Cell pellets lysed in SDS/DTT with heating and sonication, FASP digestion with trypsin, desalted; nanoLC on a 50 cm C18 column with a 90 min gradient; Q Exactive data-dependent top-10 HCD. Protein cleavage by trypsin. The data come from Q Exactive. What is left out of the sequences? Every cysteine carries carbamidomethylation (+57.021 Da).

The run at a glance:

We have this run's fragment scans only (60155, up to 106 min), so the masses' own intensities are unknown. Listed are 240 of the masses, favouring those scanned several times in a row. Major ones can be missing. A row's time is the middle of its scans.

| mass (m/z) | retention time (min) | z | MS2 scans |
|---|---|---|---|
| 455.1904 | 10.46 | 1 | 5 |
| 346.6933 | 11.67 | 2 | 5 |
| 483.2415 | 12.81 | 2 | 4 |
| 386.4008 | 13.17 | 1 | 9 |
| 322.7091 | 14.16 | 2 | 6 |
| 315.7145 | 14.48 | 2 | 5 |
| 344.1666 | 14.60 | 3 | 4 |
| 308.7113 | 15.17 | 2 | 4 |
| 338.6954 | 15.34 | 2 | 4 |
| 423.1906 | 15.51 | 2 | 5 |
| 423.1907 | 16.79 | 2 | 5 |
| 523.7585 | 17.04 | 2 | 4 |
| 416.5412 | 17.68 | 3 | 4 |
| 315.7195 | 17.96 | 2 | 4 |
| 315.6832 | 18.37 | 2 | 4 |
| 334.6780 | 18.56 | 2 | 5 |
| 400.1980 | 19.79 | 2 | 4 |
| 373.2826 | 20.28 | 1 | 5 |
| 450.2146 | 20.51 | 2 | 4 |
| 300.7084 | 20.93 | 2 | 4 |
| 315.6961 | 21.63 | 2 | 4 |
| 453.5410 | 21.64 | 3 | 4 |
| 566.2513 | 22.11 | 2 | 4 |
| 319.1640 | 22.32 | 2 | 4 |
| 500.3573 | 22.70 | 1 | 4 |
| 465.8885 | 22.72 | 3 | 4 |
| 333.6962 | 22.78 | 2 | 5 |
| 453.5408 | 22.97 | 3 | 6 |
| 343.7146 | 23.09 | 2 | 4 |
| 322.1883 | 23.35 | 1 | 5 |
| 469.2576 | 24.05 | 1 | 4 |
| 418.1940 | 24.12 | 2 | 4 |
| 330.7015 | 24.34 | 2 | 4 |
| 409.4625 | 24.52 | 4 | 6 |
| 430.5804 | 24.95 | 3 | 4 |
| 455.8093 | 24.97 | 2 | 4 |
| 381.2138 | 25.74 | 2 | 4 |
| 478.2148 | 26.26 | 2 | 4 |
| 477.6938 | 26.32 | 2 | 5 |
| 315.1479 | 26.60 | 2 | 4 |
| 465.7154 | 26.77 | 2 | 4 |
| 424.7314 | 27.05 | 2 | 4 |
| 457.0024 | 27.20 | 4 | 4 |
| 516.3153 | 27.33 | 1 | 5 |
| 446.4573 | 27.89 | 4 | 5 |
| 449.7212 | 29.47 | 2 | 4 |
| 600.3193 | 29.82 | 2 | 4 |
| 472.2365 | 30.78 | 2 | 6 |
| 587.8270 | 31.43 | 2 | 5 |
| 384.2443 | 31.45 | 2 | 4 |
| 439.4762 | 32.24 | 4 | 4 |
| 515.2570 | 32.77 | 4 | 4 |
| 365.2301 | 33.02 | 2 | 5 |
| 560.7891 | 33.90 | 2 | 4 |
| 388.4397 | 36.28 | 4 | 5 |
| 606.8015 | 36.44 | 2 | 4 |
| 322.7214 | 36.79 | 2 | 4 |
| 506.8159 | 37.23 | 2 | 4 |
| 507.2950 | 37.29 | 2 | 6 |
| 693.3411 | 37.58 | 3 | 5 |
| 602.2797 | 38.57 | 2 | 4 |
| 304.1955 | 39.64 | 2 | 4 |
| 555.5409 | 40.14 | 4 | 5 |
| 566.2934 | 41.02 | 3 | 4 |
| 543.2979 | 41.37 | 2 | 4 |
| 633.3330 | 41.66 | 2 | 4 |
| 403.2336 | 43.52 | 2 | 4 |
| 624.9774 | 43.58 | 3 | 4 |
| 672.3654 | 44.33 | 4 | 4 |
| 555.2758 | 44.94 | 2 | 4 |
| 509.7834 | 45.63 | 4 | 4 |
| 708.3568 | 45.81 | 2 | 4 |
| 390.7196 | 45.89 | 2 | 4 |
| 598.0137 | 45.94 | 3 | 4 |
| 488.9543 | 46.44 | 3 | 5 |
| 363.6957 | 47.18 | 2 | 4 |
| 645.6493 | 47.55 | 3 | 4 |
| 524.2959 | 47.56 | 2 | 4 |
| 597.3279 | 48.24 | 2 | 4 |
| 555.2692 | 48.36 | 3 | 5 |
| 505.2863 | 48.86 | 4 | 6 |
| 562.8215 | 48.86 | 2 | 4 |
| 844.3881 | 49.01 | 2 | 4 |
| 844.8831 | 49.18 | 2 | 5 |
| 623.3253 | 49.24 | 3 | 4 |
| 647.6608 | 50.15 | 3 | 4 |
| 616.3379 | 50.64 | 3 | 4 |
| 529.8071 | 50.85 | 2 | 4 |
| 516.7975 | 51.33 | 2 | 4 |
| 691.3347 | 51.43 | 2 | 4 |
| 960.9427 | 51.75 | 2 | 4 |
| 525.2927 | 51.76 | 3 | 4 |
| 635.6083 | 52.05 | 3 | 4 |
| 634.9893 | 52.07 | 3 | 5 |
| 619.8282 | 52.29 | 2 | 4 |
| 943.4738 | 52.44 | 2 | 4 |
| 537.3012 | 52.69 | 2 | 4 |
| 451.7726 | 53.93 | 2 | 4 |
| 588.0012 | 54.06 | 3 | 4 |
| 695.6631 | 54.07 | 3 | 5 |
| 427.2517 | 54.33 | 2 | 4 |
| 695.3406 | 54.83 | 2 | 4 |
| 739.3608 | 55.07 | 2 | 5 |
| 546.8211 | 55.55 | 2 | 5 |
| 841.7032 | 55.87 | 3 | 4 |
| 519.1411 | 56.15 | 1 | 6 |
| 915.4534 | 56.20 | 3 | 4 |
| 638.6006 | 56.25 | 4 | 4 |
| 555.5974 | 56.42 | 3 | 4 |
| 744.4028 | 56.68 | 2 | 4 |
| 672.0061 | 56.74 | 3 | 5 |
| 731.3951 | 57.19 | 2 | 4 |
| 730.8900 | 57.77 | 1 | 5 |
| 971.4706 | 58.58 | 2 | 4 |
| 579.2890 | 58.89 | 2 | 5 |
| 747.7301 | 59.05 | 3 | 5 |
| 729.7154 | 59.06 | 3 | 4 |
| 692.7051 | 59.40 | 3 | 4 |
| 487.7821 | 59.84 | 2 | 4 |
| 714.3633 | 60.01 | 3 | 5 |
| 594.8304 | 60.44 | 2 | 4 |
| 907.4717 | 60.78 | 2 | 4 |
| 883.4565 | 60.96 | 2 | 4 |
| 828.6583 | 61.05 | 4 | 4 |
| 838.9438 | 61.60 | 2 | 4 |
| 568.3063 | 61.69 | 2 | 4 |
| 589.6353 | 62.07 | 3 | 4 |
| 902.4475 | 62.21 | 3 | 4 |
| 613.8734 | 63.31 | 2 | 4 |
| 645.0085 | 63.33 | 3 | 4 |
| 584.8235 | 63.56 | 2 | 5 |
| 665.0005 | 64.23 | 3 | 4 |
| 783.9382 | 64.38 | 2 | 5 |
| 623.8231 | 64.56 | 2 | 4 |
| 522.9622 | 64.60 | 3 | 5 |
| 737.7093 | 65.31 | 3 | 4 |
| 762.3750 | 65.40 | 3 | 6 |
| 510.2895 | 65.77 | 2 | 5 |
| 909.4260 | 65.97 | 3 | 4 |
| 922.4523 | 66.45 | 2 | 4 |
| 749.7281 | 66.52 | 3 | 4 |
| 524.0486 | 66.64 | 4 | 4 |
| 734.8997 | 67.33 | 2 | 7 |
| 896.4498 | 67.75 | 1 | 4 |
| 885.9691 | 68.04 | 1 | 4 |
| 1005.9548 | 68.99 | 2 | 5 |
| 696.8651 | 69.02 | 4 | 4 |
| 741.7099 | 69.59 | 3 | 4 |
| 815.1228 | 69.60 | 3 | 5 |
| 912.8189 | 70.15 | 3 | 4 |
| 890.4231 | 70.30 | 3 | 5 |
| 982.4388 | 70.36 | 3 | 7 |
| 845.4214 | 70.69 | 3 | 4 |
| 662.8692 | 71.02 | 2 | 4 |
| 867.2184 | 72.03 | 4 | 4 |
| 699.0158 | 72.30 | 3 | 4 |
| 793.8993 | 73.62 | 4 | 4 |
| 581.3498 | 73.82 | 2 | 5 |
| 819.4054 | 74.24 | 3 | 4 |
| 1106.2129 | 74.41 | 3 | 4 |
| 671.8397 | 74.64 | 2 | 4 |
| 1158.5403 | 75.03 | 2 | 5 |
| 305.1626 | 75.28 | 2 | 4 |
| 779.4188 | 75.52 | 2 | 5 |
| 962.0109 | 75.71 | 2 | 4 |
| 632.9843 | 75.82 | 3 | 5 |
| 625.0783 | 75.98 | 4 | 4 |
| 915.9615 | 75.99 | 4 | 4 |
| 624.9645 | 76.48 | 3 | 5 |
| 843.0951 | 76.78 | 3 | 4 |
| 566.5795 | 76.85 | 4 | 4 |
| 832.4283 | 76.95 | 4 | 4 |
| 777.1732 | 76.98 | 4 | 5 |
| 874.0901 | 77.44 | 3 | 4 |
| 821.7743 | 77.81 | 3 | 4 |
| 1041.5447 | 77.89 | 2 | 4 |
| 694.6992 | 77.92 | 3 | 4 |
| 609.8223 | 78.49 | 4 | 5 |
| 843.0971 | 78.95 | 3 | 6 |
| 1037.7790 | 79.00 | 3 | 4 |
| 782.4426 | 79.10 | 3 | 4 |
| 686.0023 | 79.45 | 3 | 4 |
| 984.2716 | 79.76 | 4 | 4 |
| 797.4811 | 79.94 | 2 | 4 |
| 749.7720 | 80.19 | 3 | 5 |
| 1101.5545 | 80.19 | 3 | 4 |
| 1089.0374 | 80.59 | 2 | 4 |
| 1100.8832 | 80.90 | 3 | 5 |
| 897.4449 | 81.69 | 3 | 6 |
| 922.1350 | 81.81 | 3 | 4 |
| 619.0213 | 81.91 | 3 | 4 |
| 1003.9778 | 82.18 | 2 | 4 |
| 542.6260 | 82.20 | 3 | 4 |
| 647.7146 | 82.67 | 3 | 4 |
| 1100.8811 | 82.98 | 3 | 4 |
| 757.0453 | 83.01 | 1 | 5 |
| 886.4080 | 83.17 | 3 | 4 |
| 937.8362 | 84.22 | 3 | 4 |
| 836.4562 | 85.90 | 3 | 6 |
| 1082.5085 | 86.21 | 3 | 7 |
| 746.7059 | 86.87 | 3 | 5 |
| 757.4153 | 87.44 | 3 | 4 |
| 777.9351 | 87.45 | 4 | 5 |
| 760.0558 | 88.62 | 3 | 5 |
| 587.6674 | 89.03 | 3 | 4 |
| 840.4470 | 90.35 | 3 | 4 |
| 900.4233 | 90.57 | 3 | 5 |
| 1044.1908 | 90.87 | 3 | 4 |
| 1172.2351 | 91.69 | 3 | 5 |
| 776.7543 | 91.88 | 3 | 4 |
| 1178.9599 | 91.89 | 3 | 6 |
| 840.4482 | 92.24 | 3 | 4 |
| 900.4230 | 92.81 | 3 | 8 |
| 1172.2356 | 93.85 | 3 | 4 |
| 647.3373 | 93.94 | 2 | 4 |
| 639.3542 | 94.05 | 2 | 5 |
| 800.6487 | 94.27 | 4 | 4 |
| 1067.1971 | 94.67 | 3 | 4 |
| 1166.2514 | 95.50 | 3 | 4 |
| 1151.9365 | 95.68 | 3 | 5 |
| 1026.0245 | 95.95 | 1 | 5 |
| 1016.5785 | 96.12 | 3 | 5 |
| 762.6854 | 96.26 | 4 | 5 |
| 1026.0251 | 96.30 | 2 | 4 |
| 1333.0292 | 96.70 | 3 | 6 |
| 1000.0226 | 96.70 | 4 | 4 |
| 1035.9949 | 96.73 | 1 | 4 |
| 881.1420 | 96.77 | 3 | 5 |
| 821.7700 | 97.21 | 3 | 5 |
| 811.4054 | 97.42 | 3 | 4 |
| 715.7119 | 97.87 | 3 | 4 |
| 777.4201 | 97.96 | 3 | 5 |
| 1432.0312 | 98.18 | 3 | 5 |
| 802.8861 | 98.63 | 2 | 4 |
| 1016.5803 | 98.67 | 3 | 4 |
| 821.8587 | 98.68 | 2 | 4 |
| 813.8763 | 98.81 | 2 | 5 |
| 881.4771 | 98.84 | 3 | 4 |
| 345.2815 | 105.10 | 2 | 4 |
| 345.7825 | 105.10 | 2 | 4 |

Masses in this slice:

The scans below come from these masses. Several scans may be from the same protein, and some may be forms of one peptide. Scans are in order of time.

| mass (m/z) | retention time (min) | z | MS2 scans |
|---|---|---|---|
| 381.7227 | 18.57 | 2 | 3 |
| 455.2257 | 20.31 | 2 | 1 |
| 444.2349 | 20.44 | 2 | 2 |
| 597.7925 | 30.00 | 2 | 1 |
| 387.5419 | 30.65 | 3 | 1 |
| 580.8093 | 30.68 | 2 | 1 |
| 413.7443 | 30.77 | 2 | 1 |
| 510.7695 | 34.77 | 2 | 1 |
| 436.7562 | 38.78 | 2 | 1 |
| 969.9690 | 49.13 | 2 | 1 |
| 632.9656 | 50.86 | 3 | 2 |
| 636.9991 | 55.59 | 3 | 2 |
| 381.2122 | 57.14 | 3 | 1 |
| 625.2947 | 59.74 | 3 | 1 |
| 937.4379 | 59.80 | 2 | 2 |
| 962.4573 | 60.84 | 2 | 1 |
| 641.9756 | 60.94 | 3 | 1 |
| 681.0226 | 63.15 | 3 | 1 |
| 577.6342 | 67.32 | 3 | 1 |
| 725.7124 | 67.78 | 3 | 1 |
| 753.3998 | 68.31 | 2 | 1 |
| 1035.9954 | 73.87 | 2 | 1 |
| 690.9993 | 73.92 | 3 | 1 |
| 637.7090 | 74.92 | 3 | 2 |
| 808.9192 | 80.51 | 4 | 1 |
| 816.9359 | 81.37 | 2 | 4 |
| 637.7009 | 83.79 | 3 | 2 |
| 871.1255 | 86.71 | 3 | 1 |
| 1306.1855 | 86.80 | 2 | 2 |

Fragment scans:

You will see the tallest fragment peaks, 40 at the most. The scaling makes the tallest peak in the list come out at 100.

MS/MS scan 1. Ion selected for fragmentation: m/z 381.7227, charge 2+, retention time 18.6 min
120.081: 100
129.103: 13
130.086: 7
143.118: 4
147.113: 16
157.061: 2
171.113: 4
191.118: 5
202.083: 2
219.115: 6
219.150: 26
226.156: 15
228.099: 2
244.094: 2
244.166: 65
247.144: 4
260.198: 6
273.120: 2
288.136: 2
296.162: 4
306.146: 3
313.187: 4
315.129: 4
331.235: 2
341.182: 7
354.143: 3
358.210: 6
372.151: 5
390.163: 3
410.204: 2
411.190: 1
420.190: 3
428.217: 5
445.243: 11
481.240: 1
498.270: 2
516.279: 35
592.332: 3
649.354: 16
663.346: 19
First choice: LGSSSAIK
P(correct): 0.90
Source protein: Deoxyribose-phosphate aldolase (deoC, A0AAE6IUU8, Treponema phagedenis)
What each peak is: 129.103: y1-H2O | 130.086: y1-NH3 | 143.118: a2 | 147.113: y1 | 171.113: b2 | 260.198: y2 | 331.235: y3 | 592.332: y6 | 649.354: y7
Probable co-eluting peptide: VFASNPK (2+), giving 244.166: y2 | 247.144: b2 | 358.210: y3 | 445.243: y4 | 516.279: y5 | 663.346: y6

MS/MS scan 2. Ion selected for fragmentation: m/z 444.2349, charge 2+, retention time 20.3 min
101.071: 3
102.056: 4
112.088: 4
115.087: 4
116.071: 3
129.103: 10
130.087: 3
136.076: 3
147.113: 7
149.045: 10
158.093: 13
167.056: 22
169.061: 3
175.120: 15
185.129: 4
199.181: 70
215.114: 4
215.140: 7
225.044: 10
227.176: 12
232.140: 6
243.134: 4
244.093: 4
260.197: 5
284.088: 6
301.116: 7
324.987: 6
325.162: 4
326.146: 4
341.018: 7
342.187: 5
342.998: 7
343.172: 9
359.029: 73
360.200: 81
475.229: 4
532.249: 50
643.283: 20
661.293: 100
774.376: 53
First choice: ILEGDQGR
P(correct): 0.99
Source protein: Deoxyribose-phosphate aldolase (deoC, A0AAE6IUU8, Treponema phagedenis)
What each peak is: 101.071: Q immonium | 102.056: E immonium | 112.088: R-NH3 immonium | 158.093: y1-NH3 | 175.120: y1 | 199.181: a2 | 215.114: y2-NH3 | 215.140: LE-CO internal | 227.176: b2 | 232.140: y2 | 243.134: LE internal | 244.093: DQ internal | 301.116: GDQ internal | 342.187: y3-H2O | 343.172: y3-NH3 | 360.200: y3 | 475.229: y4 | 532.249: y5 | 643.283: y6-H2O | 661.293: y6 | 774.376: y7

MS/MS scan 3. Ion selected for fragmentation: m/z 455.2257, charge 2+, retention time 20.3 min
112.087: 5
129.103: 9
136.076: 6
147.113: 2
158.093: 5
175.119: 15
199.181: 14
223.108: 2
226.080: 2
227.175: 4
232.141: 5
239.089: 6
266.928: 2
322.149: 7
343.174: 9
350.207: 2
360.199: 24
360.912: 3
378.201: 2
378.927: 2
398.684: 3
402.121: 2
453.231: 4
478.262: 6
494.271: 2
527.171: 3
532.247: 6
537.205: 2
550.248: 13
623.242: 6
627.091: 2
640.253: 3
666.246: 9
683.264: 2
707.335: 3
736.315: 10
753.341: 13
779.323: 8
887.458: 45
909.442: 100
Relative to scan 2, the neutral mass is about 21.98 Da heavier. The peaks in common include that scan's b2, y1, y2, y3 and y5.
First choice: ILEGDQGR with a sodium ion in place of a proton (+21.982 Da); the site is not settled
P(correct): 0.90
Source protein: Deoxyribose-phosphate aldolase (deoC, A0AAE6IUU8, Treponema phagedenis)
What each peak is: 112.087: R-NH3 immonium | 158.093: y1-NH3 | 175.119: y1 | 199.181: a2 | 227.175: b2 | 232.141: y2 | 343.174: y3-NH3 | 350.207: a3 | 360.199: y3 | 378.201: b3 | 398.684: y7++ | 532.247: y5 | 550.248: b5 | 666.246: y6-NH3 | 779.323: y7-NH3 | 909.442: p

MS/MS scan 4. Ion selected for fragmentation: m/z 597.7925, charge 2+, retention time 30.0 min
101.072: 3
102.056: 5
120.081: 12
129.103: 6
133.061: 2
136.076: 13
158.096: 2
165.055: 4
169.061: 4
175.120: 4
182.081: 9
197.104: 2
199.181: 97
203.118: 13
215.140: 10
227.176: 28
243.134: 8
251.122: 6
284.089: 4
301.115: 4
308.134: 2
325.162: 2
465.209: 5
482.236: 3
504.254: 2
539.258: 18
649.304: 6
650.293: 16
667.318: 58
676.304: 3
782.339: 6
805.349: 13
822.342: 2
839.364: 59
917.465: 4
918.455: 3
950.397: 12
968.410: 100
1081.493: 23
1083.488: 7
Compared with scan 2, this peptide measures about 307.12 Da heavier. The peaks in common include scan 2's b2. Shifted by that mass: scan 2's y1 to 482.236 (y4 here), y2 to 539.258 (y5 here), y3 to 667.318 (y6 here), y4 to 782.339 (y7 here), y5 to 839.364 (y8 here).
First choice: ILEGDQGRGSY
P(correct): 0.99
Source protein: Deoxyribose-phosphate aldolase (deoC, A0AAE6IUU8, Treponema phagedenis)
What each peak is: 101.072: Q immonium | 102.056: E immonium | 136.076: Y immonium | 182.081: y1 | 199.181: a2 | 215.140: LE-CO internal | 227.176: b2 | 243.134: LE internal | 301.115: GDQ internal | 465.209: y4-NH3 | 482.236: y4 | 539.258: y5 | 649.304: y6-H2O | 650.293: y6-NH3 | 667.318: y6 | 782.339: y7 | 822.342: y8-NH3 | 839.364: y8 | 950.397: y9-H2O | 968.410: y9 | 1081.493: y10

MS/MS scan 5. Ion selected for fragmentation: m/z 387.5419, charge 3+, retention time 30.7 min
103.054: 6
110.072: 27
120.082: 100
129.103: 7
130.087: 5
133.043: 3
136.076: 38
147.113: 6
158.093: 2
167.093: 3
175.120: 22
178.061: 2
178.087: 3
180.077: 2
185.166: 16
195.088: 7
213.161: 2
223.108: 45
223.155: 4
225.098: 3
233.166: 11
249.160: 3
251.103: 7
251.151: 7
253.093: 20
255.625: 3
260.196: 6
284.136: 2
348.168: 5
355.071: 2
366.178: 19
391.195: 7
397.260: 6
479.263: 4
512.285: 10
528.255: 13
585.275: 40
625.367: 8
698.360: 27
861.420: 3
First choice: VLSYLGHTDR
P(correct): 0.99
Source protein: D-ribose pyranase (rbsD, A0AAE6IWC7, Treponema phagedenis)
What each peak is: 110.072: H immonium | 136.076: Y immonium | 158.093: y1-NH3 | 175.120: y1 | 185.166: a2 | 213.161: b2 | 255.625: y4-H2O++ | 284.136: y5-H2O++ | 391.195: y3 | 528.255: y4 | 585.275: y5 | 698.360: y6 | 861.420: y7

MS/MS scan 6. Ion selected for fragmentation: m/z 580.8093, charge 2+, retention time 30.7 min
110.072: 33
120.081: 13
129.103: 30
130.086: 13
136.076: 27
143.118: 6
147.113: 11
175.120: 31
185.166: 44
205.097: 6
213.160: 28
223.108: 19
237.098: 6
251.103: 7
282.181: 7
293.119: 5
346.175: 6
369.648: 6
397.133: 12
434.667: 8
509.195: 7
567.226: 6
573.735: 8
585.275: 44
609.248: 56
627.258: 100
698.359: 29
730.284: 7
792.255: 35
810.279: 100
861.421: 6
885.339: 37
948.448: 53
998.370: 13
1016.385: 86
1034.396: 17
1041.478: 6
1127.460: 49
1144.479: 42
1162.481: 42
The same neutral mass as scan 5, at another charge and at about the same time. Shared peaks include that scan's b2, y1, y5, y6 and y7.
First choice: VLSYLGHTDR
P(correct): 0.99
Source protein: D-ribose pyranase (rbsD, A0AAE6IWC7, Treponema phagedenis)
What each peak is: 110.072: H immonium | 136.076: Y immonium | 175.120: y1 | 185.166: a2 | 213.160: b2 | 282.181: b3-H2O | 585.275: y5 | 698.359: y6 | 861.421: y7 | 948.448: y8

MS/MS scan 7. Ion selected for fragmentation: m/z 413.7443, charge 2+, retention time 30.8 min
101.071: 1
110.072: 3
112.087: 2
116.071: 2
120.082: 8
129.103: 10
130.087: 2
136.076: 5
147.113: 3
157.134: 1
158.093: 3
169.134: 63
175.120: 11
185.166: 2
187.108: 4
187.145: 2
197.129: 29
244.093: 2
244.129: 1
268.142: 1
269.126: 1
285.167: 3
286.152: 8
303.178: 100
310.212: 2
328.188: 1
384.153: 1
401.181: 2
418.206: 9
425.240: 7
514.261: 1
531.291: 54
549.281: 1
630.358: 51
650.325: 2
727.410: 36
First choice: VPVLDQR
P(correct): 0.99
Source protein: CBS domain protein (FUT82_10770, A0A0B7H1T4, Treponema phagedenis)
What each peak is: 101.071: Q immonium | 112.087: R-NH3 immonium | 158.093: y1-NH3 | 169.134: a2 | 175.120: y1 | 197.129: b2 | 244.093: DQ internal | 285.167: y2-H2O | 286.152: y2-NH3 | 303.178: y2 | 310.212: PVL internal | 328.188: VLD internal | 401.181: y3-NH3 | 418.206: y3 | 425.240: PVLD internal | 514.261: y4-NH3 | 531.291: y4 | 630.358: y5 | 727.410: y6

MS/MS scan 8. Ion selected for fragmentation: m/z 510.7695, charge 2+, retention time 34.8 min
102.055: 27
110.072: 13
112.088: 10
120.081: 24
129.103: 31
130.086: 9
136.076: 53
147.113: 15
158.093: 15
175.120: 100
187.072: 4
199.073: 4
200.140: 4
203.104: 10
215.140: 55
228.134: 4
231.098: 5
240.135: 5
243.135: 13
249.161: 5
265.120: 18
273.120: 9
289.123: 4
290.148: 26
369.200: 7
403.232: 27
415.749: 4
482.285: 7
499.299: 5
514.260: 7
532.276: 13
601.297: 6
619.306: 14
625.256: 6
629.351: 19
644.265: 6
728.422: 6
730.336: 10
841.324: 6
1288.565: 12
First choice: EYVFIGHR
P(correct): 0.99
Source protein: FG-GAP repeat protein (FUT82_11210, A0A0B7GQC8, Treponema phagedenis)
What each peak is: 102.055: a1 | 110.072: H immonium | 112.088: R-NH3 immonium | 120.081: F immonium | 136.076: Y immonium | 158.093: y1-NH3 | 175.120: y1 | 265.120: a2 | 369.200: y3 | 482.285: y4 | 629.351: y5 | 728.422: y6

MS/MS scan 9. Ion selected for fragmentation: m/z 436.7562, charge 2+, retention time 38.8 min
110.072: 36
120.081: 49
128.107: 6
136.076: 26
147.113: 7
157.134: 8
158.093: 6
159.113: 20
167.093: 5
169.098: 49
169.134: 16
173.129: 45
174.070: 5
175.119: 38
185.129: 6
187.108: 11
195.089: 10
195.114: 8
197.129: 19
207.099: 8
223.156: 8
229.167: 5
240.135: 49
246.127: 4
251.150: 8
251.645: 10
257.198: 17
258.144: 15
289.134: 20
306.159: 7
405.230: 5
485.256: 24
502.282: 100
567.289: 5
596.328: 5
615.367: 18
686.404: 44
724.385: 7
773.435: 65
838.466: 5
First choice: VSALPVMR
P(correct): 0.99
Source protein: CBS domain protein (FUT82_10770, A0A0B7H1T4, Treponema phagedenis)
What each peak is: 157.134: AL-CO internal | 158.093: y1-NH3 | 159.113: a2 | 169.098: b2-H2O | 169.134: PV-CO internal | 175.119: y1 | 185.129: AL internal | 187.108: b2 | 197.129: PV internal | 240.135: b3-H2O | 251.645: y4++ | 258.144: b3 | 289.134: y2-NH3 | 306.159: y2 | 405.230: y3 | 485.256: y4-NH3 | 502.282: y4 | 615.367: y5 | 686.404: y6 | 773.435: y7

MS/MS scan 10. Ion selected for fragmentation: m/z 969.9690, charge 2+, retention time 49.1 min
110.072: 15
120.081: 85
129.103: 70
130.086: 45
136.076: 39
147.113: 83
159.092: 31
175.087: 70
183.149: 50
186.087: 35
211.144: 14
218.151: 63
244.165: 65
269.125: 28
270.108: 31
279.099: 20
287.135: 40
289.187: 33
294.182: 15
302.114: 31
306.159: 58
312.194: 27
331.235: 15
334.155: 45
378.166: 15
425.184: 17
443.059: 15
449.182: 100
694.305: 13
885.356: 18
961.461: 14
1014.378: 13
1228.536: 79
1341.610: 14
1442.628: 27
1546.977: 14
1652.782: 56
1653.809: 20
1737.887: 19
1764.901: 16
First choice: unidentified

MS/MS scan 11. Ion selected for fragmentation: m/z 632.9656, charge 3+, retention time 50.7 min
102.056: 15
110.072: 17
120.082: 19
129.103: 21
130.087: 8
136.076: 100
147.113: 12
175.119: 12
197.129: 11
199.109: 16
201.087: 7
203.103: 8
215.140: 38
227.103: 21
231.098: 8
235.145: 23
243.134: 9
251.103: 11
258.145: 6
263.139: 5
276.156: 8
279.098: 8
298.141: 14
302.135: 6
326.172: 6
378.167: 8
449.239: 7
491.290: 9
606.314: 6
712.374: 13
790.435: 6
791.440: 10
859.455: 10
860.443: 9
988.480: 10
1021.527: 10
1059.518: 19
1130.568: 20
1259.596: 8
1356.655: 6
First choice: VYDYPEAAEFSHAIER
P(correct): 0.99
Source protein: FG-GAP repeat protein (FUT82_11210, A0A0B7GQC8, Treponema phagedenis)
What each peak is: 102.056: E immonium | 110.072: H immonium | 120.082: F immonium | 136.076: Y immonium | 175.119: y1 | 199.109: PE-CO internal | 201.087: EA internal | 215.140: IE-CO internal | 227.103: PE internal | 235.145: a2 | 243.134: IE internal | 251.103: YD-CO internal | 263.139: b2 | 279.098: YD internal | 298.141: PEA internal | 378.167: b3 | 712.374: y6 | 859.455: y7 | 988.480: y8 | 1059.518: y9 | 1130.568: y10 | 1259.596: y11 | 1356.655: y12

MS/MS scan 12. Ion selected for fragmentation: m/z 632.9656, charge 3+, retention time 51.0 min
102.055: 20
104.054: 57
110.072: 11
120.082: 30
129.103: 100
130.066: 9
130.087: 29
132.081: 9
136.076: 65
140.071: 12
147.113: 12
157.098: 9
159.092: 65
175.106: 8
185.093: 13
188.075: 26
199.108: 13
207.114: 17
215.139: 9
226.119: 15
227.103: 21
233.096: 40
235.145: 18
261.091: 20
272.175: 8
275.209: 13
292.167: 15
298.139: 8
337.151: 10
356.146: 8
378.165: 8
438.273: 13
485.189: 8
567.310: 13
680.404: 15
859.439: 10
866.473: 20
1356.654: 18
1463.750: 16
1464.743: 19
The same precursor as scan 11 and at about the same time. Recurring here: that scan's b3, y7 and y12.
First choice: VYDYPEAAEFSHAIER
P(correct): 0.60
Source protein: FG-GAP repeat protein (FUT82_11210, A0A0B7GQC8, Treponema phagedenis), if the peptide is right
What each peak is: 102.055: E immonium | 110.072: H immonium | 120.082: F immonium | 136.076: Y immonium | 235.145: a2 | 378.165: b3 | 859.439: y7 | 1356.654: y12
Probable co-eluting peptide: METTSFENKPEEELWLEYKK (4+), giving 147.113: y1 | 261.091: b2 | 275.209: y2 | 438.273: y3 | 567.310: y4 | 866.473: y6 | 1463.750: y11

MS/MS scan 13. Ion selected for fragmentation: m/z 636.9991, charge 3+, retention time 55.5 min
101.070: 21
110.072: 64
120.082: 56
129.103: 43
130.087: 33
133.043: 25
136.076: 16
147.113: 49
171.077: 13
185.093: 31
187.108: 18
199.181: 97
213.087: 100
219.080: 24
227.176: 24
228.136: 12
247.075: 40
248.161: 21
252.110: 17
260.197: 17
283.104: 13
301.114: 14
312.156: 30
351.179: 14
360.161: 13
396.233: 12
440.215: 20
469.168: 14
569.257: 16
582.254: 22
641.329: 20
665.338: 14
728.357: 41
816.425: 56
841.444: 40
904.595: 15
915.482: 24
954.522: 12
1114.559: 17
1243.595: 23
First choice: LLPDVQECILSHDELK
P(correct): 0.99
Source protein: D-ribose pyranase (rbsD, A0AAE6IWC7, Treponema phagedenis)
What each peak is: 101.070: Q immonium | 110.072: H immonium | 129.103: y1-H2O | 130.087: y1-NH3 | 133.043: C(cam) immonium | 147.113: y1 | 185.093: PD-CO internal | 199.181: a2 | 213.087: PD internal | 227.176: b2 | 228.136: VQ internal | 260.197: y2 | 312.156: PDV internal | 440.215: PDVQ internal | 469.168: SHDE internal | 569.257: PDVQE internal | 641.329: y5 | 728.357: y6 | 841.444: y7 | 954.522: y8 | 1114.559: y9 | 1243.595: y10

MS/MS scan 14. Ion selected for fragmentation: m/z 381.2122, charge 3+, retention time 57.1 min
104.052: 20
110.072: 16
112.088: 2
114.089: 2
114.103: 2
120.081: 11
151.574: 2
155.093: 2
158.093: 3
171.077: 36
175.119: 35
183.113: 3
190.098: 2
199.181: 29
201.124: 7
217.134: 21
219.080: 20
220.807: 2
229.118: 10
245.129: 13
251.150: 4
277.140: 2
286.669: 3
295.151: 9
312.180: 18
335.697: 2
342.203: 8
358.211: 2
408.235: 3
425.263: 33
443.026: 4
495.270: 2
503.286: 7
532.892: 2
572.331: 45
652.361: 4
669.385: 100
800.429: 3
First choice: LLDMPFLHR
P(correct): 0.98
Source protein: FG-GAP repeat protein (FUT82_11210, A0A0B7GQC8, Treponema phagedenis)
What each peak is: 104.052: M immonium | 110.072: H immonium | 112.088: R-NH3 immonium | 120.081: F immonium | 158.093: y1-NH3 | 175.119: y1 | 199.181: a2 | 201.124: LD-CO internal | 217.134: PF-CO internal | 229.118: LD internal | 245.129: PF internal | 251.150: LH internal | 286.669: y4++ | 295.151: y2-NH3 | 312.180: y2 | 342.203: b3 | 358.211: PFL internal | 408.235: y3-NH3 | 425.263: y3 | 495.270: PFLH internal | 572.331: y4 | 652.361: y5-NH3 | 669.385: y5 | 800.429: y6

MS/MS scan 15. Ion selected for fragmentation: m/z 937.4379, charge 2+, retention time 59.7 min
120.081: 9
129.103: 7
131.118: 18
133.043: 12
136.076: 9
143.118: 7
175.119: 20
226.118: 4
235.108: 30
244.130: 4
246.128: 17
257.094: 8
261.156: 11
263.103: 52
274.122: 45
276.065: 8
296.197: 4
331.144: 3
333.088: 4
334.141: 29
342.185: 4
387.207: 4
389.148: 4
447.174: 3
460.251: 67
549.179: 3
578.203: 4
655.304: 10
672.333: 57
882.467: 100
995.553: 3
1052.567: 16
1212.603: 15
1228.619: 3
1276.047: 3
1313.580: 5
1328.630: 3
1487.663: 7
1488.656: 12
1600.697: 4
First choice: ICICDCGLPIPDGVER
P(correct): 0.99
Source protein: D-ribose pyranase (rbsD, A0AAE6IWC7, Treponema phagedenis)
What each peak is: 133.043: C(cam) immonium | 175.119: y1 | 246.128: a2 | 274.122: b2 | 276.065: CD internal | 331.144: CGL internal | 333.088: DCG internal | 387.207: b3 | 389.148: ICD internal | 460.251: y4 | 549.179: CICD internal | 655.304: y6-NH3 | 672.333: y6 | 882.467: y8 | 995.553: y9 | 1052.567: y10 | 1212.603: y11 | 1487.663: y13 | 1488.656: y13 isotope

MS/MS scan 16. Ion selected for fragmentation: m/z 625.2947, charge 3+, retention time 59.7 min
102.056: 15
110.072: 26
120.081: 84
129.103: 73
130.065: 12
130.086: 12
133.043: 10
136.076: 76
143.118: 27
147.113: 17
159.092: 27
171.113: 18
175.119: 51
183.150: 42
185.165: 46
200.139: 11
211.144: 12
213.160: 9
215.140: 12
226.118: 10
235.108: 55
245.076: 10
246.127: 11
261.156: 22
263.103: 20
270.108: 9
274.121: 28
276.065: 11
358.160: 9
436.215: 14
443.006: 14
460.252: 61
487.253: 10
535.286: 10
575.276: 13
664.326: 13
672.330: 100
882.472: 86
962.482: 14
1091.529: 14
The same neutral mass as scan 15, in a different charge state and at about the same time. Recurring here: scan 15's b2, y1, y4, y6 and y8.
First choice: ICICDCGLPIPDGVER
P(correct): 0.90
Source protein: D-ribose pyranase (rbsD, A0AAE6IWC7, Treponema phagedenis)
What each peak is: 102.056: E immonium | 133.043: C(cam) immonium | 175.119: y1 | 246.127: a2 | 270.108: PDG internal | 274.121: b2 | 460.252: y4 | 575.276: y5 | 664.326: y12++ | 672.330: y6 | 882.472: y8

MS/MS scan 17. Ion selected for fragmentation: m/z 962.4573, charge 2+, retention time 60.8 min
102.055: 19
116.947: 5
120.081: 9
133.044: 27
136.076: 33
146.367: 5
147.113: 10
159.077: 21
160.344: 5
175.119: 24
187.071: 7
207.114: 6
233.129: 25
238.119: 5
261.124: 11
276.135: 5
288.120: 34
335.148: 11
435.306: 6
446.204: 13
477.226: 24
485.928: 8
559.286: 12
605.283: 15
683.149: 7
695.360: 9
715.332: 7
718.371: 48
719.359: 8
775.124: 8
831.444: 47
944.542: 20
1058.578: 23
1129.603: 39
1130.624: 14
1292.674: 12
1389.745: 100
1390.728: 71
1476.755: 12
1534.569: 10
First choice: TGECSPYANIILQAACR
P(correct): 0.99
Source protein: D-ribose pyranase (rbsD, A0AAE6IWC7, Treponema phagedenis)
What each peak is: 102.055: E immonium | 133.044: C(cam) immonium | 136.076: Y immonium | 159.077: b2 | 175.119: y1 | 187.071: GE internal | 233.129: PY-CO internal | 261.124: PY internal | 288.120: b3 | 335.148: y2 | 446.204: PYAN internal | 477.226: y4 | 559.286: PYANI internal | 605.283: y5 | 695.360: y12++ | 718.371: y6 | 831.444: y7 | 944.542: y8 | 1058.578: y9 | 1129.603: y10 | 1292.674: y11 | 1389.745: y12 | 1476.755: y13

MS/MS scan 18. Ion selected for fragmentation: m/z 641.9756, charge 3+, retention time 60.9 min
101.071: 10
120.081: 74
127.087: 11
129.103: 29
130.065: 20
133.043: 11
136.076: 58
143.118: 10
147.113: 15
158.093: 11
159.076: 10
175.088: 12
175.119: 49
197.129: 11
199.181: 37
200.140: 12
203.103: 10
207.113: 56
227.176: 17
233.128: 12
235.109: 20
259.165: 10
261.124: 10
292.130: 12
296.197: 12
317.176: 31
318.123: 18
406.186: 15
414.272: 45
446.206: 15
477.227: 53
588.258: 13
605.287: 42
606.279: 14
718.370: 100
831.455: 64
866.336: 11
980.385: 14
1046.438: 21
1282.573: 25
Same neutral mass as scan 17, in a different charge state and at about the same time. Shared peaks include that scan's b2, y1, y4, y5, y6 and y7.
First choice: TGECSPYANIILQAACR
P(correct): 0.99
Source protein: D-ribose pyranase (rbsD, A0AAE6IWC7, Treponema phagedenis)
What each peak is: 101.071: Q immonium | 133.043: C(cam) immonium | 136.076: Y immonium | 158.093: y1-NH3 | 159.076: b2 | 175.119: y1 | 199.181: II-CO internal | 207.113: YA-CO internal | 227.176: II internal | 233.128: PY-CO internal | 235.109: YA internal | 261.124: PY internal | 318.123: y2-NH3 | 406.186: y3 | 446.206: PYAN internal | 477.227: y4 | 588.258: y5-NH3 | 605.287: y5 | 718.370: y6 | 831.455: y7 | 866.336: b8 | 980.385: b9

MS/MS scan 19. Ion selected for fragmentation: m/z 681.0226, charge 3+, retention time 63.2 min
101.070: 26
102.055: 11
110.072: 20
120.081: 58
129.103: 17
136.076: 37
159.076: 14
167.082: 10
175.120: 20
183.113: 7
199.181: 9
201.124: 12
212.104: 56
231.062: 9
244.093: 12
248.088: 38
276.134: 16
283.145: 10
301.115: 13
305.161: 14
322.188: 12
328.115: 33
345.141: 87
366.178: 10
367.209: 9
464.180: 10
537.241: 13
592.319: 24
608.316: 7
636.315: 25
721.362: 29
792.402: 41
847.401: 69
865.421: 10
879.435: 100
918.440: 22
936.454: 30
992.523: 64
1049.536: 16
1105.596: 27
First choice: DIHNGVQTAIISAENGVFR
P(correct): 0.99
Source protein: FG-GAP repeat protein (FUT82_11210, A0A0B7GQC8, Treponema phagedenis)
What each peak is: 101.070: Q immonium | 102.055: E immonium | 110.072: H immonium | 120.081: F immonium | 159.076: SA internal | 175.120: y1 | 201.124: a2 | 244.093: EN internal | 301.115: ENG internal | 305.161: y2-NH3 | 322.188: y2 | 366.178: b3 | 537.241: b5 | 592.319: y5 | 608.316: a6 | 636.315: b6 | 721.362: y6 | 792.402: y7 | 847.401: b8-H2O | 865.421: b8 | 879.435: y8 | 918.440: b9-H2O | 936.454: b9 | 992.523: y9 | 1049.536: b10 | 1105.596: y10

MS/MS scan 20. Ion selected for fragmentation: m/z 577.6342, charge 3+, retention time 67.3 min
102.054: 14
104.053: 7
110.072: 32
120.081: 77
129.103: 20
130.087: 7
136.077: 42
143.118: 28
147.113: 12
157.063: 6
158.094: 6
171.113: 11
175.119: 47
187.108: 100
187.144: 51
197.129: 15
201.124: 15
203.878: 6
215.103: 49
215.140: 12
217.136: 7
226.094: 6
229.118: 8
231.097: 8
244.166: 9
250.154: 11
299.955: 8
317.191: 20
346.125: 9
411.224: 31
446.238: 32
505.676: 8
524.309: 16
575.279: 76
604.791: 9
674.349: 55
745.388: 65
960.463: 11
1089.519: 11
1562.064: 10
First choice: DVITITEDVAVEEAAR
P(correct): 0.90
Source protein: CBS domain protein (FUT82_10770, A0A0B7H1T4, Treponema phagedenis)
What each peak is: 102.054: E immonium | 143.118: VA-CO internal | 158.094: y1-NH3 | 171.113: VA internal | 175.119: y1 | 187.108: a2 | 187.144: IT-CO internal | 197.129: IT-H2O internal | 201.124: VE-CO internal | 215.103: b2 | 215.140: IT internal | 229.118: VE internal | 231.097: TE internal | 317.191: y3 | 346.125: TED internal | 411.224: b4-H2O | 446.238: y4 | 524.309: b5-H2O | 575.279: y5 | 674.349: y6 | 745.388: y7

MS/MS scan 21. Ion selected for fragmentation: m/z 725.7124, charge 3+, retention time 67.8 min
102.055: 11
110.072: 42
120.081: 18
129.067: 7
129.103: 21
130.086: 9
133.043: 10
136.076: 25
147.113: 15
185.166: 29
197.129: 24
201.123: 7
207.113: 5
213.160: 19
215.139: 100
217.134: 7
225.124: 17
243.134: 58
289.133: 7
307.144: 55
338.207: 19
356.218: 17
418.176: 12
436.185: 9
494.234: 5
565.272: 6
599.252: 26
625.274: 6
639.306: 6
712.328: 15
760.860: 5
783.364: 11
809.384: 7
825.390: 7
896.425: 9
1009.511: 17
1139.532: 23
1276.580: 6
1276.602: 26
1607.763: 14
First choice: ELLVISPFHGDALAIYECK
P(correct): 0.99
Source protein: FG-GAP repeat protein (FUT82_11210, A0A0B7GQC8, Treponema phagedenis)
What each peak is: 102.055: a1 | 110.072: H immonium | 120.081: F immonium | 129.103: y1-H2O | 130.086: y1-NH3 | 133.043: C(cam) immonium | 136.076: Y immonium | 147.113: y1 | 185.166: LV-CO internal | 201.123: IS internal | 213.160: LV internal | 215.139: a2 | 225.124: b2-H2O | 243.134: b2 | 289.133: y2-H2O | 307.144: y2 | 338.207: b3-H2O | 356.218: b3 | 418.176: y3-H2O | 436.185: y3 | 599.252: y4 | 625.274: PFHGDA internal | 712.328: y5 | 760.860: y13++ | 783.364: y6 | 1139.532: y10 | 1276.602: y11 | 1607.763: y14

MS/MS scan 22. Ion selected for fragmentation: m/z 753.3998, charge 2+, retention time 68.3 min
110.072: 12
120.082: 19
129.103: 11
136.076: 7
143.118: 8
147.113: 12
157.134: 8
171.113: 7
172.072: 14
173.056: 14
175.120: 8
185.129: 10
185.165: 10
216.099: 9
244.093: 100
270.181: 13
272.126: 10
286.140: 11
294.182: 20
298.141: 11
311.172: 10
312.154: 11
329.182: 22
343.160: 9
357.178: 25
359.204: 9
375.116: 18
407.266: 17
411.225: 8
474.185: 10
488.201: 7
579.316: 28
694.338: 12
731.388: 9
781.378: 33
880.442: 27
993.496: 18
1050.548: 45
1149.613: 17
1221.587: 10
First choice: GDALVGIVSDGDLFK
P(correct): 0.99
Source protein: CBS domain protein (FUT82_10770, A0A0B7H1T4, Treponema phagedenis)
What each peak is: 120.082: F immonium | 129.103: y1-H2O | 143.118: GI-CO internal | 147.113: y1 | 157.134: AL-CO internal | 171.113: GI internal | 173.056: b2 | 185.129: AL internal | 216.099: a3 | 244.093: b3 | 270.181: LVG internal | 286.140: GDL internal | 294.182: y2 | 329.182: a4 | 357.178: b4 | 375.116: SDGD internal | 407.266: y3 | 579.316: y5 | 694.338: y6 | 781.378: y7 | 880.442: y8 | 1050.548: y10 | 1149.613: y11

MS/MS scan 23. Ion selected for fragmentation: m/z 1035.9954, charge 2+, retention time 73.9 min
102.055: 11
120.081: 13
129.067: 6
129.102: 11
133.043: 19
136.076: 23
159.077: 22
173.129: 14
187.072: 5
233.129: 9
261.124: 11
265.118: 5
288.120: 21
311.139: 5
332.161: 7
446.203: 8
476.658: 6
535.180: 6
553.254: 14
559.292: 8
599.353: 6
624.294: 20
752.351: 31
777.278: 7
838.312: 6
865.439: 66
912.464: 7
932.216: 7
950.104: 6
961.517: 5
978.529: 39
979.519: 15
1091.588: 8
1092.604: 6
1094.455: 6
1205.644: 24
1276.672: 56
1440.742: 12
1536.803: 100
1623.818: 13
Relative to scan 18, the neutral mass is about 147.07 Da heavier. Shared peaks include scan 18's b2. Moved by the same mass: that scan's y3 to 553.254 (y4 here), y4 to 624.294 (y5 here), y5 to 752.351 (y6 here), y6 to 865.439 (y7 here), y7 to 978.529 (y8 here).
First choice: TGECSPYANIILQAACRF
P(correct): 0.99
Source protein: D-ribose pyranase (rbsD, A0AAE6IWC7, Treponema phagedenis)
What each peak is: 102.055: E immonium | 120.081: F immonium | 133.043: C(cam) immonium | 136.076: Y immonium | 159.077: b2 | 187.072: GE internal | 233.129: PY-CO internal | 261.124: PY internal | 288.120: b3 | 332.161: PYA internal | 446.203: PYAN internal | 535.180: b5 | 553.254: y4 | 624.294: y5 | 752.351: y6 | 777.278: b7-H2O | 865.439: y7 | 978.529: y8 | 1091.588: y9 | 1205.644: y10 | 1276.672: y11 | 1536.803: y13 | 1623.818: y14

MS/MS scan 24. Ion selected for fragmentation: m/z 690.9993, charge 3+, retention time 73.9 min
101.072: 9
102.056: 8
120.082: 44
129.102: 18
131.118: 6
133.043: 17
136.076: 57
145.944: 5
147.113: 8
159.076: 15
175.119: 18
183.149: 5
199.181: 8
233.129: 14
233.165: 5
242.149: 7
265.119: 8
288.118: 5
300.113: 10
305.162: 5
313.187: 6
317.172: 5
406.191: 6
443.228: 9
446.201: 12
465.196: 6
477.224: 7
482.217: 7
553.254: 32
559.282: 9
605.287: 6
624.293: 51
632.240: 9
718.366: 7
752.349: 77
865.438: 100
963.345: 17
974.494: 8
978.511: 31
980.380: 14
The same neutral mass as scan 23, in a different charge state and at about the same time. Shared peaks include that scan's b2, b3, y4, y5, y6, y7 and y8.
First choice: TGECSPYANIILQAACRF
P(correct): 0.99
Source protein: D-ribose pyranase (rbsD, A0AAE6IWC7, Treponema phagedenis)
What each peak is: 101.072: Q immonium | 102.056: E immonium | 120.082: F immonium | 133.043: C(cam) immonium | 136.076: Y immonium | 159.076: b2 | 242.149: LQ internal | 288.118: b3 | 305.162: y2-NH3 | 313.187: LQA internal | 446.201: PYAN internal | 465.196: y3-NH3 | 482.217: y3 | 553.254: y4 | 559.282: PYANI internal | 624.293: y5 | 632.240: b6 | 752.349: y6 | 865.438: y7 | 963.345: b9-NH3 | 978.511: y8 | 980.380: b9

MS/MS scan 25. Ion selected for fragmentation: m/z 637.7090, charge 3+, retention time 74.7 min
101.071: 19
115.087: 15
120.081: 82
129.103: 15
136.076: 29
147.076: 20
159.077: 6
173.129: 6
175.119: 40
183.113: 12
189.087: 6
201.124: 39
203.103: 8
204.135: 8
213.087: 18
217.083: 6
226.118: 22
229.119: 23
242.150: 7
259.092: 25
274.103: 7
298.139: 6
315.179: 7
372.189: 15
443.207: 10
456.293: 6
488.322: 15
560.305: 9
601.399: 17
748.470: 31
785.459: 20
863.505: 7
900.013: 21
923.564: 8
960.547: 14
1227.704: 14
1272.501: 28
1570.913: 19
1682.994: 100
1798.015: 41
First choice: IDLSVRPGLPDFLTVLR
P(correct): 0.99
Source protein: D-ribose pyranase (rbsD, A0AAE6IWC7, Treponema phagedenis)
What each peak is: 120.081: F immonium | 175.119: y1 | 201.124: a2 | 213.087: PD internal | 229.119: b2 | 456.293: LSVR internal | 488.322: y4 | 601.399: y5 | 748.470: y6 | 785.459: y14++ | 863.505: y7 | 960.547: y8 | 1227.704: y11 | 1682.994: y15 | 1798.015: y16

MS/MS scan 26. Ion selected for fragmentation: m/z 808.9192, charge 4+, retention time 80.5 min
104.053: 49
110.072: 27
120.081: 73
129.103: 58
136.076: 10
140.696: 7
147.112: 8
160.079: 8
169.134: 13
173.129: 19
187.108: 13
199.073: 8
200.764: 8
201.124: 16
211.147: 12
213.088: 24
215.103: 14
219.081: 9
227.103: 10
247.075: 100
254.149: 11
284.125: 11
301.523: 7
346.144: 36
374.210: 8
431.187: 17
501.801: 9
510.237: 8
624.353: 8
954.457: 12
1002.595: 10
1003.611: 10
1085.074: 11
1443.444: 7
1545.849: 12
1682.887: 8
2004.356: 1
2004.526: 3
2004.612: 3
First choice: MDVASIMTNTPLYIHPEMSVPDALAFLKK
P(correct): 0.90
Source protein: CBS domain protein (FUT82_10770, A0A0B7H1T4, Treponema phagedenis)
What each peak is: 104.053: M immonium | 110.072: H immonium | 120.081: F immonium | 129.103: y1-H2O | 136.076: Y immonium | 147.112: y1 | 173.129: SI-CO internal | 187.108: SV internal | 201.124: SI internal | 213.088: PD internal | 215.103: DV internal | 219.081: a2 | 227.103: PE internal | 247.075: b2 | 284.125: PDA internal | 346.144: b3 | 501.801: y9++ | 624.353: PLYIH internal | 1002.595: y9 | 1085.074: y19++ | 1545.849: y14 | 1682.887: y15

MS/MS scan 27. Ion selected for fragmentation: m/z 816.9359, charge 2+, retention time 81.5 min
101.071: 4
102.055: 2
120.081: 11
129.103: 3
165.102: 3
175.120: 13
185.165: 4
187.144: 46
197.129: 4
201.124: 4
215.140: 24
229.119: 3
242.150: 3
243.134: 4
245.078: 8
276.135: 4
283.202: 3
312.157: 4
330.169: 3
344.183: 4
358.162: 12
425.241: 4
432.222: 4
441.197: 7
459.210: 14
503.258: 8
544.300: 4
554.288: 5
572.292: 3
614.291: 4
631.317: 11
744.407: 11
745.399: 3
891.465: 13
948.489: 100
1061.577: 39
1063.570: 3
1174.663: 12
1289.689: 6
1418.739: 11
First choice: TLEDLIGFIQAGAER
P(correct): 0.99
Source protein: Deoxyribose-phosphate aldolase (deoC, A0AAE6IUU8, Treponema phagedenis)
What each peak is: 101.071: Q immonium | 102.055: E immonium | 120.081: F immonium | 175.120: y1 | 187.144: a2 | 197.129: b2-H2O | 201.124: DL-CO internal | 215.140: b2 | 229.119: DL internal | 242.150: IQ internal | 243.134: LE internal | 245.078: ED internal | 344.183: b3 | 358.162: LED internal | 432.222: y4 | 441.197: b4-H2O | 459.210: b4 | 503.258: y5 | 544.300: a5 | 554.288: b5-H2O | 572.292: b5 | 614.291: y6-NH3 | 631.317: y6 | 744.407: y7 | 891.465: y8 | 948.489: y9 | 1061.577: y10 | 1174.663: y11 | 1289.689: y12 | 1418.739: y13

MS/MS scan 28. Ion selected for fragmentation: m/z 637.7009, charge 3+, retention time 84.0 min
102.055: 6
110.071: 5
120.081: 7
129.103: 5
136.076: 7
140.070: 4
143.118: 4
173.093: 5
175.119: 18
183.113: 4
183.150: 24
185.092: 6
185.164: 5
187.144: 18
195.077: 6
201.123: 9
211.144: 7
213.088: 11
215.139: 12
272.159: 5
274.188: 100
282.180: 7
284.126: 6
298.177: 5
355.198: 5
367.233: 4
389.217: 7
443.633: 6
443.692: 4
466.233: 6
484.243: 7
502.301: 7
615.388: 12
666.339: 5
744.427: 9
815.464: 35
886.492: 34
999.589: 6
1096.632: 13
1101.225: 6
First choice: ETAVTILSPLAAEILDVR
P(correct): 0.99
Source protein: CBS domain protein (FUT82_10770, A0A0B7H1T4, Treponema phagedenis)
What each peak is: 102.055: a1 | 173.093: TA internal | 175.119: y1 | 183.113: VT-H2O internal | 183.150: PL-CO internal | 185.092: SP internal | 187.144: TI-CO internal | 201.123: VT internal | 211.144: PL internal | 213.088: b2-H2O | 215.139: TI internal | 274.188: y2 | 282.180: PLA internal | 284.126: b3-H2O | 298.177: LSP internal | 389.217: y3 | 484.243: b5-H2O | 502.301: y4 | 615.388: y5 | 744.427: y6 | 815.464: b8 | 886.492: y8 | 999.589: y9 | 1096.632: b11

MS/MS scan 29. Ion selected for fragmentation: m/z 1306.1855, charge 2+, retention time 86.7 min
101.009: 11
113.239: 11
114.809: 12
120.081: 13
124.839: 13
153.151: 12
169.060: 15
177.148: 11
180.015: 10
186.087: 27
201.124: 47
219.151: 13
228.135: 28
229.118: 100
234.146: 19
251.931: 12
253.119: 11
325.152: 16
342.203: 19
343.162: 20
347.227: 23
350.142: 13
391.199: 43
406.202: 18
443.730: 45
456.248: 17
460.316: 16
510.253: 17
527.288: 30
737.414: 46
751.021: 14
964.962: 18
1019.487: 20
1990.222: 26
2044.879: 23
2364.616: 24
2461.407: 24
First choice: DLLNASPSSATALDIYEINYLLSK
P(correct): 0.90
Source protein: CBS domain protein (FUT82_10770, A0A0B7H1T4, Treponema phagedenis)
What each peak is: 201.124: a2 | 229.118: b2 | 234.146: y2 | 342.203: b3 | 343.162: ASPS internal | 347.227: y3 | 391.199: INY internal | 456.248: b4 | 460.316: y4 | 510.253: b5-NH3 | 527.288: b5 | 737.414: y6

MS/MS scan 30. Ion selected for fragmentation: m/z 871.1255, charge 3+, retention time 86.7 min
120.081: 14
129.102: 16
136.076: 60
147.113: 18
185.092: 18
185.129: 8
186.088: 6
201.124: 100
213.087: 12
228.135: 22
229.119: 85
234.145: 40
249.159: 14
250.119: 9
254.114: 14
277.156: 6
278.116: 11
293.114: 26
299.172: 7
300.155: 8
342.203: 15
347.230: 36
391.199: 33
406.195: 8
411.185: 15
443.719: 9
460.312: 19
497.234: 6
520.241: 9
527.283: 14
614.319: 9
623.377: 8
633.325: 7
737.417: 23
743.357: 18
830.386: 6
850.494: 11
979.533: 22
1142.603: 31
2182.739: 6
Same neutral mass as scan 29, at another charge and at about the same time. The peaks in common include that scan's b2, b3, b5, y2, y3, y4 and y6.
First choice: DLLNASPSSATALDIYEINYLLSK
P(correct): 0.99
Source protein: CBS domain protein (FUT82_10770, A0A0B7H1T4, Treponema phagedenis)
What each peak is: 129.102: y1-H2O | 136.076: Y immonium | 147.113: y1 | 185.092: SP internal | 185.129: AL internal | 186.088: NA internal | 201.124: a2 | 228.135: LN internal | 229.119: b2 | 234.145: y2 | 249.159: IY-CO internal | 250.119: NY-CO internal | 277.156: IY internal | 278.116: NY internal | 293.114: YE internal | 299.172: LNA internal | 300.155: ALD internal | 342.203: b3 | 347.230: y3 | 391.199: INY internal | 406.195: IYE internal | 460.312: y4 | 520.241: YEIN internal | 527.283: b5 | 614.319: b6 | 623.377: y5 | 737.417: y6 | 850.494: y7 | 1142.603: y9

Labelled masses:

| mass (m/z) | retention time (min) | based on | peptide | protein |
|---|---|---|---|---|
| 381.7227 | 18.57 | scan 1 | LGSSSAIK | deoC |
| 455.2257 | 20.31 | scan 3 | ILEGDQGR and a sodium ion in place of a proton (+21.982 Da), position not fixed by the fragments | deoC |
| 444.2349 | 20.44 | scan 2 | ILEGDQGR | deoC |
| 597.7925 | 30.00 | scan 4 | ILEGDQGRGSY | deoC |
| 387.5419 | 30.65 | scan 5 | VLSYLGHTDR | rbsD |
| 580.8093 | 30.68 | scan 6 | VLSYLGHTDR | rbsD |
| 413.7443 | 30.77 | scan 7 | VPVLDQR | CBS domain protein (A0A0B7H1T4) |
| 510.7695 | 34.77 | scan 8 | EYVFIGHR | FG-GAP repeat protein (A0A0B7GQC8) |
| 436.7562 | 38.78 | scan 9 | VSALPVMR | CBS domain protein (A0A0B7H1T4) |
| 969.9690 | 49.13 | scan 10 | unknown | - |
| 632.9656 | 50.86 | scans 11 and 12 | VYDYPEAAEFSHAIER | FG-GAP repeat protein (A0A0B7GQC8) |
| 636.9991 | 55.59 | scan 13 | LLPDVQECILSHDELK | rbsD |
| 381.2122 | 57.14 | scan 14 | LLDMPFLHR | FG-GAP repeat protein (A0A0B7GQC8) |
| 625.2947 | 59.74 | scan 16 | ICICDCGLPIPDGVER | rbsD |
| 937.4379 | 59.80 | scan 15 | ICICDCGLPIPDGVER | rbsD |
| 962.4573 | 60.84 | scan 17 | TGECSPYANIILQAACR | rbsD |
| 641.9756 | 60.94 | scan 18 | TGECSPYANIILQAACR | rbsD |
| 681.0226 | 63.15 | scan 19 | DIHNGVQTAIISAENGVFR | FG-GAP repeat protein (A0A0B7GQC8) |
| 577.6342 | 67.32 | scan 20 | DVITITEDVAVEEAAR | CBS domain protein (A0A0B7H1T4) |
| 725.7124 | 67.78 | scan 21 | ELLVISPFHGDALAIYECK | FG-GAP repeat protein (A0A0B7GQC8) |
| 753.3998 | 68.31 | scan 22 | GDALVGIVSDGDLFK | CBS domain protein (A0A0B7H1T4) |
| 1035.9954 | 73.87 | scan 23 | TGECSPYANIILQAACRF | rbsD |
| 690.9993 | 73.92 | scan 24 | TGECSPYANIILQAACRF | rbsD |
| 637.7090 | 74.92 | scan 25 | IDLSVRPGLPDFLTVLR | rbsD |
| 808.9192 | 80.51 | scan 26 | MDVASIMTNTPLYIHPEMSVPDALAFLKK | CBS domain protein (A0A0B7H1T4) |
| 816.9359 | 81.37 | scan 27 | TLEDLIGFIQAGAER | deoC |
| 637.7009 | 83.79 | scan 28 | ETAVTILSPLAAEILDVR | CBS domain protein (A0A0B7H1T4) |
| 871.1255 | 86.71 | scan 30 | DLLNASPSSATALDIYEINYLLSK | CBS domain protein (A0A0B7H1T4) |
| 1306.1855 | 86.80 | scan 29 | DLLNASPSSATALDIYEINYLLSK | CBS domain protein (A0A0B7H1T4) |

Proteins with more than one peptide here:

- Scans 1, 2, 3, 4 and 27: 4 peptides of Deoxyribose-phosphate aldolase (deoC, A0AAE6IUU8, Treponema phagedenis). These scans cover residues 189-222 of its 222 residues.
- Scans 5, 6, 13, 15, 16, 17, 18, 23, 24 and 25: 6 peptides of D-ribose pyranase (rbsD, A0AAE6IWC7, Treponema phagedenis). These scans cover residues 14-56, 86-101 and 113-130 of its 130 residues.
- Scans 7, 9, 20, 22, 26, 28, 29 and 30: 7 peptides of CBS domain protein (FUT82_10770, A0A0B7H1T4, Treponema phagedenis). These scans cover residues 1-29, 35-41, 52-75, 85-100, 107-129 and 195-212 of its 212 residues.
- Scans 8, 11, 14, 19 and 21: 5 peptides of FG-GAP repeat protein (FUT82_11210, A0A0B7GQC8, Treponema phagedenis). These scans cover residues 106-114, 184-202, 238-256, 263-278 and 285-292 of its 352 residues. Scan 12 may belong here too.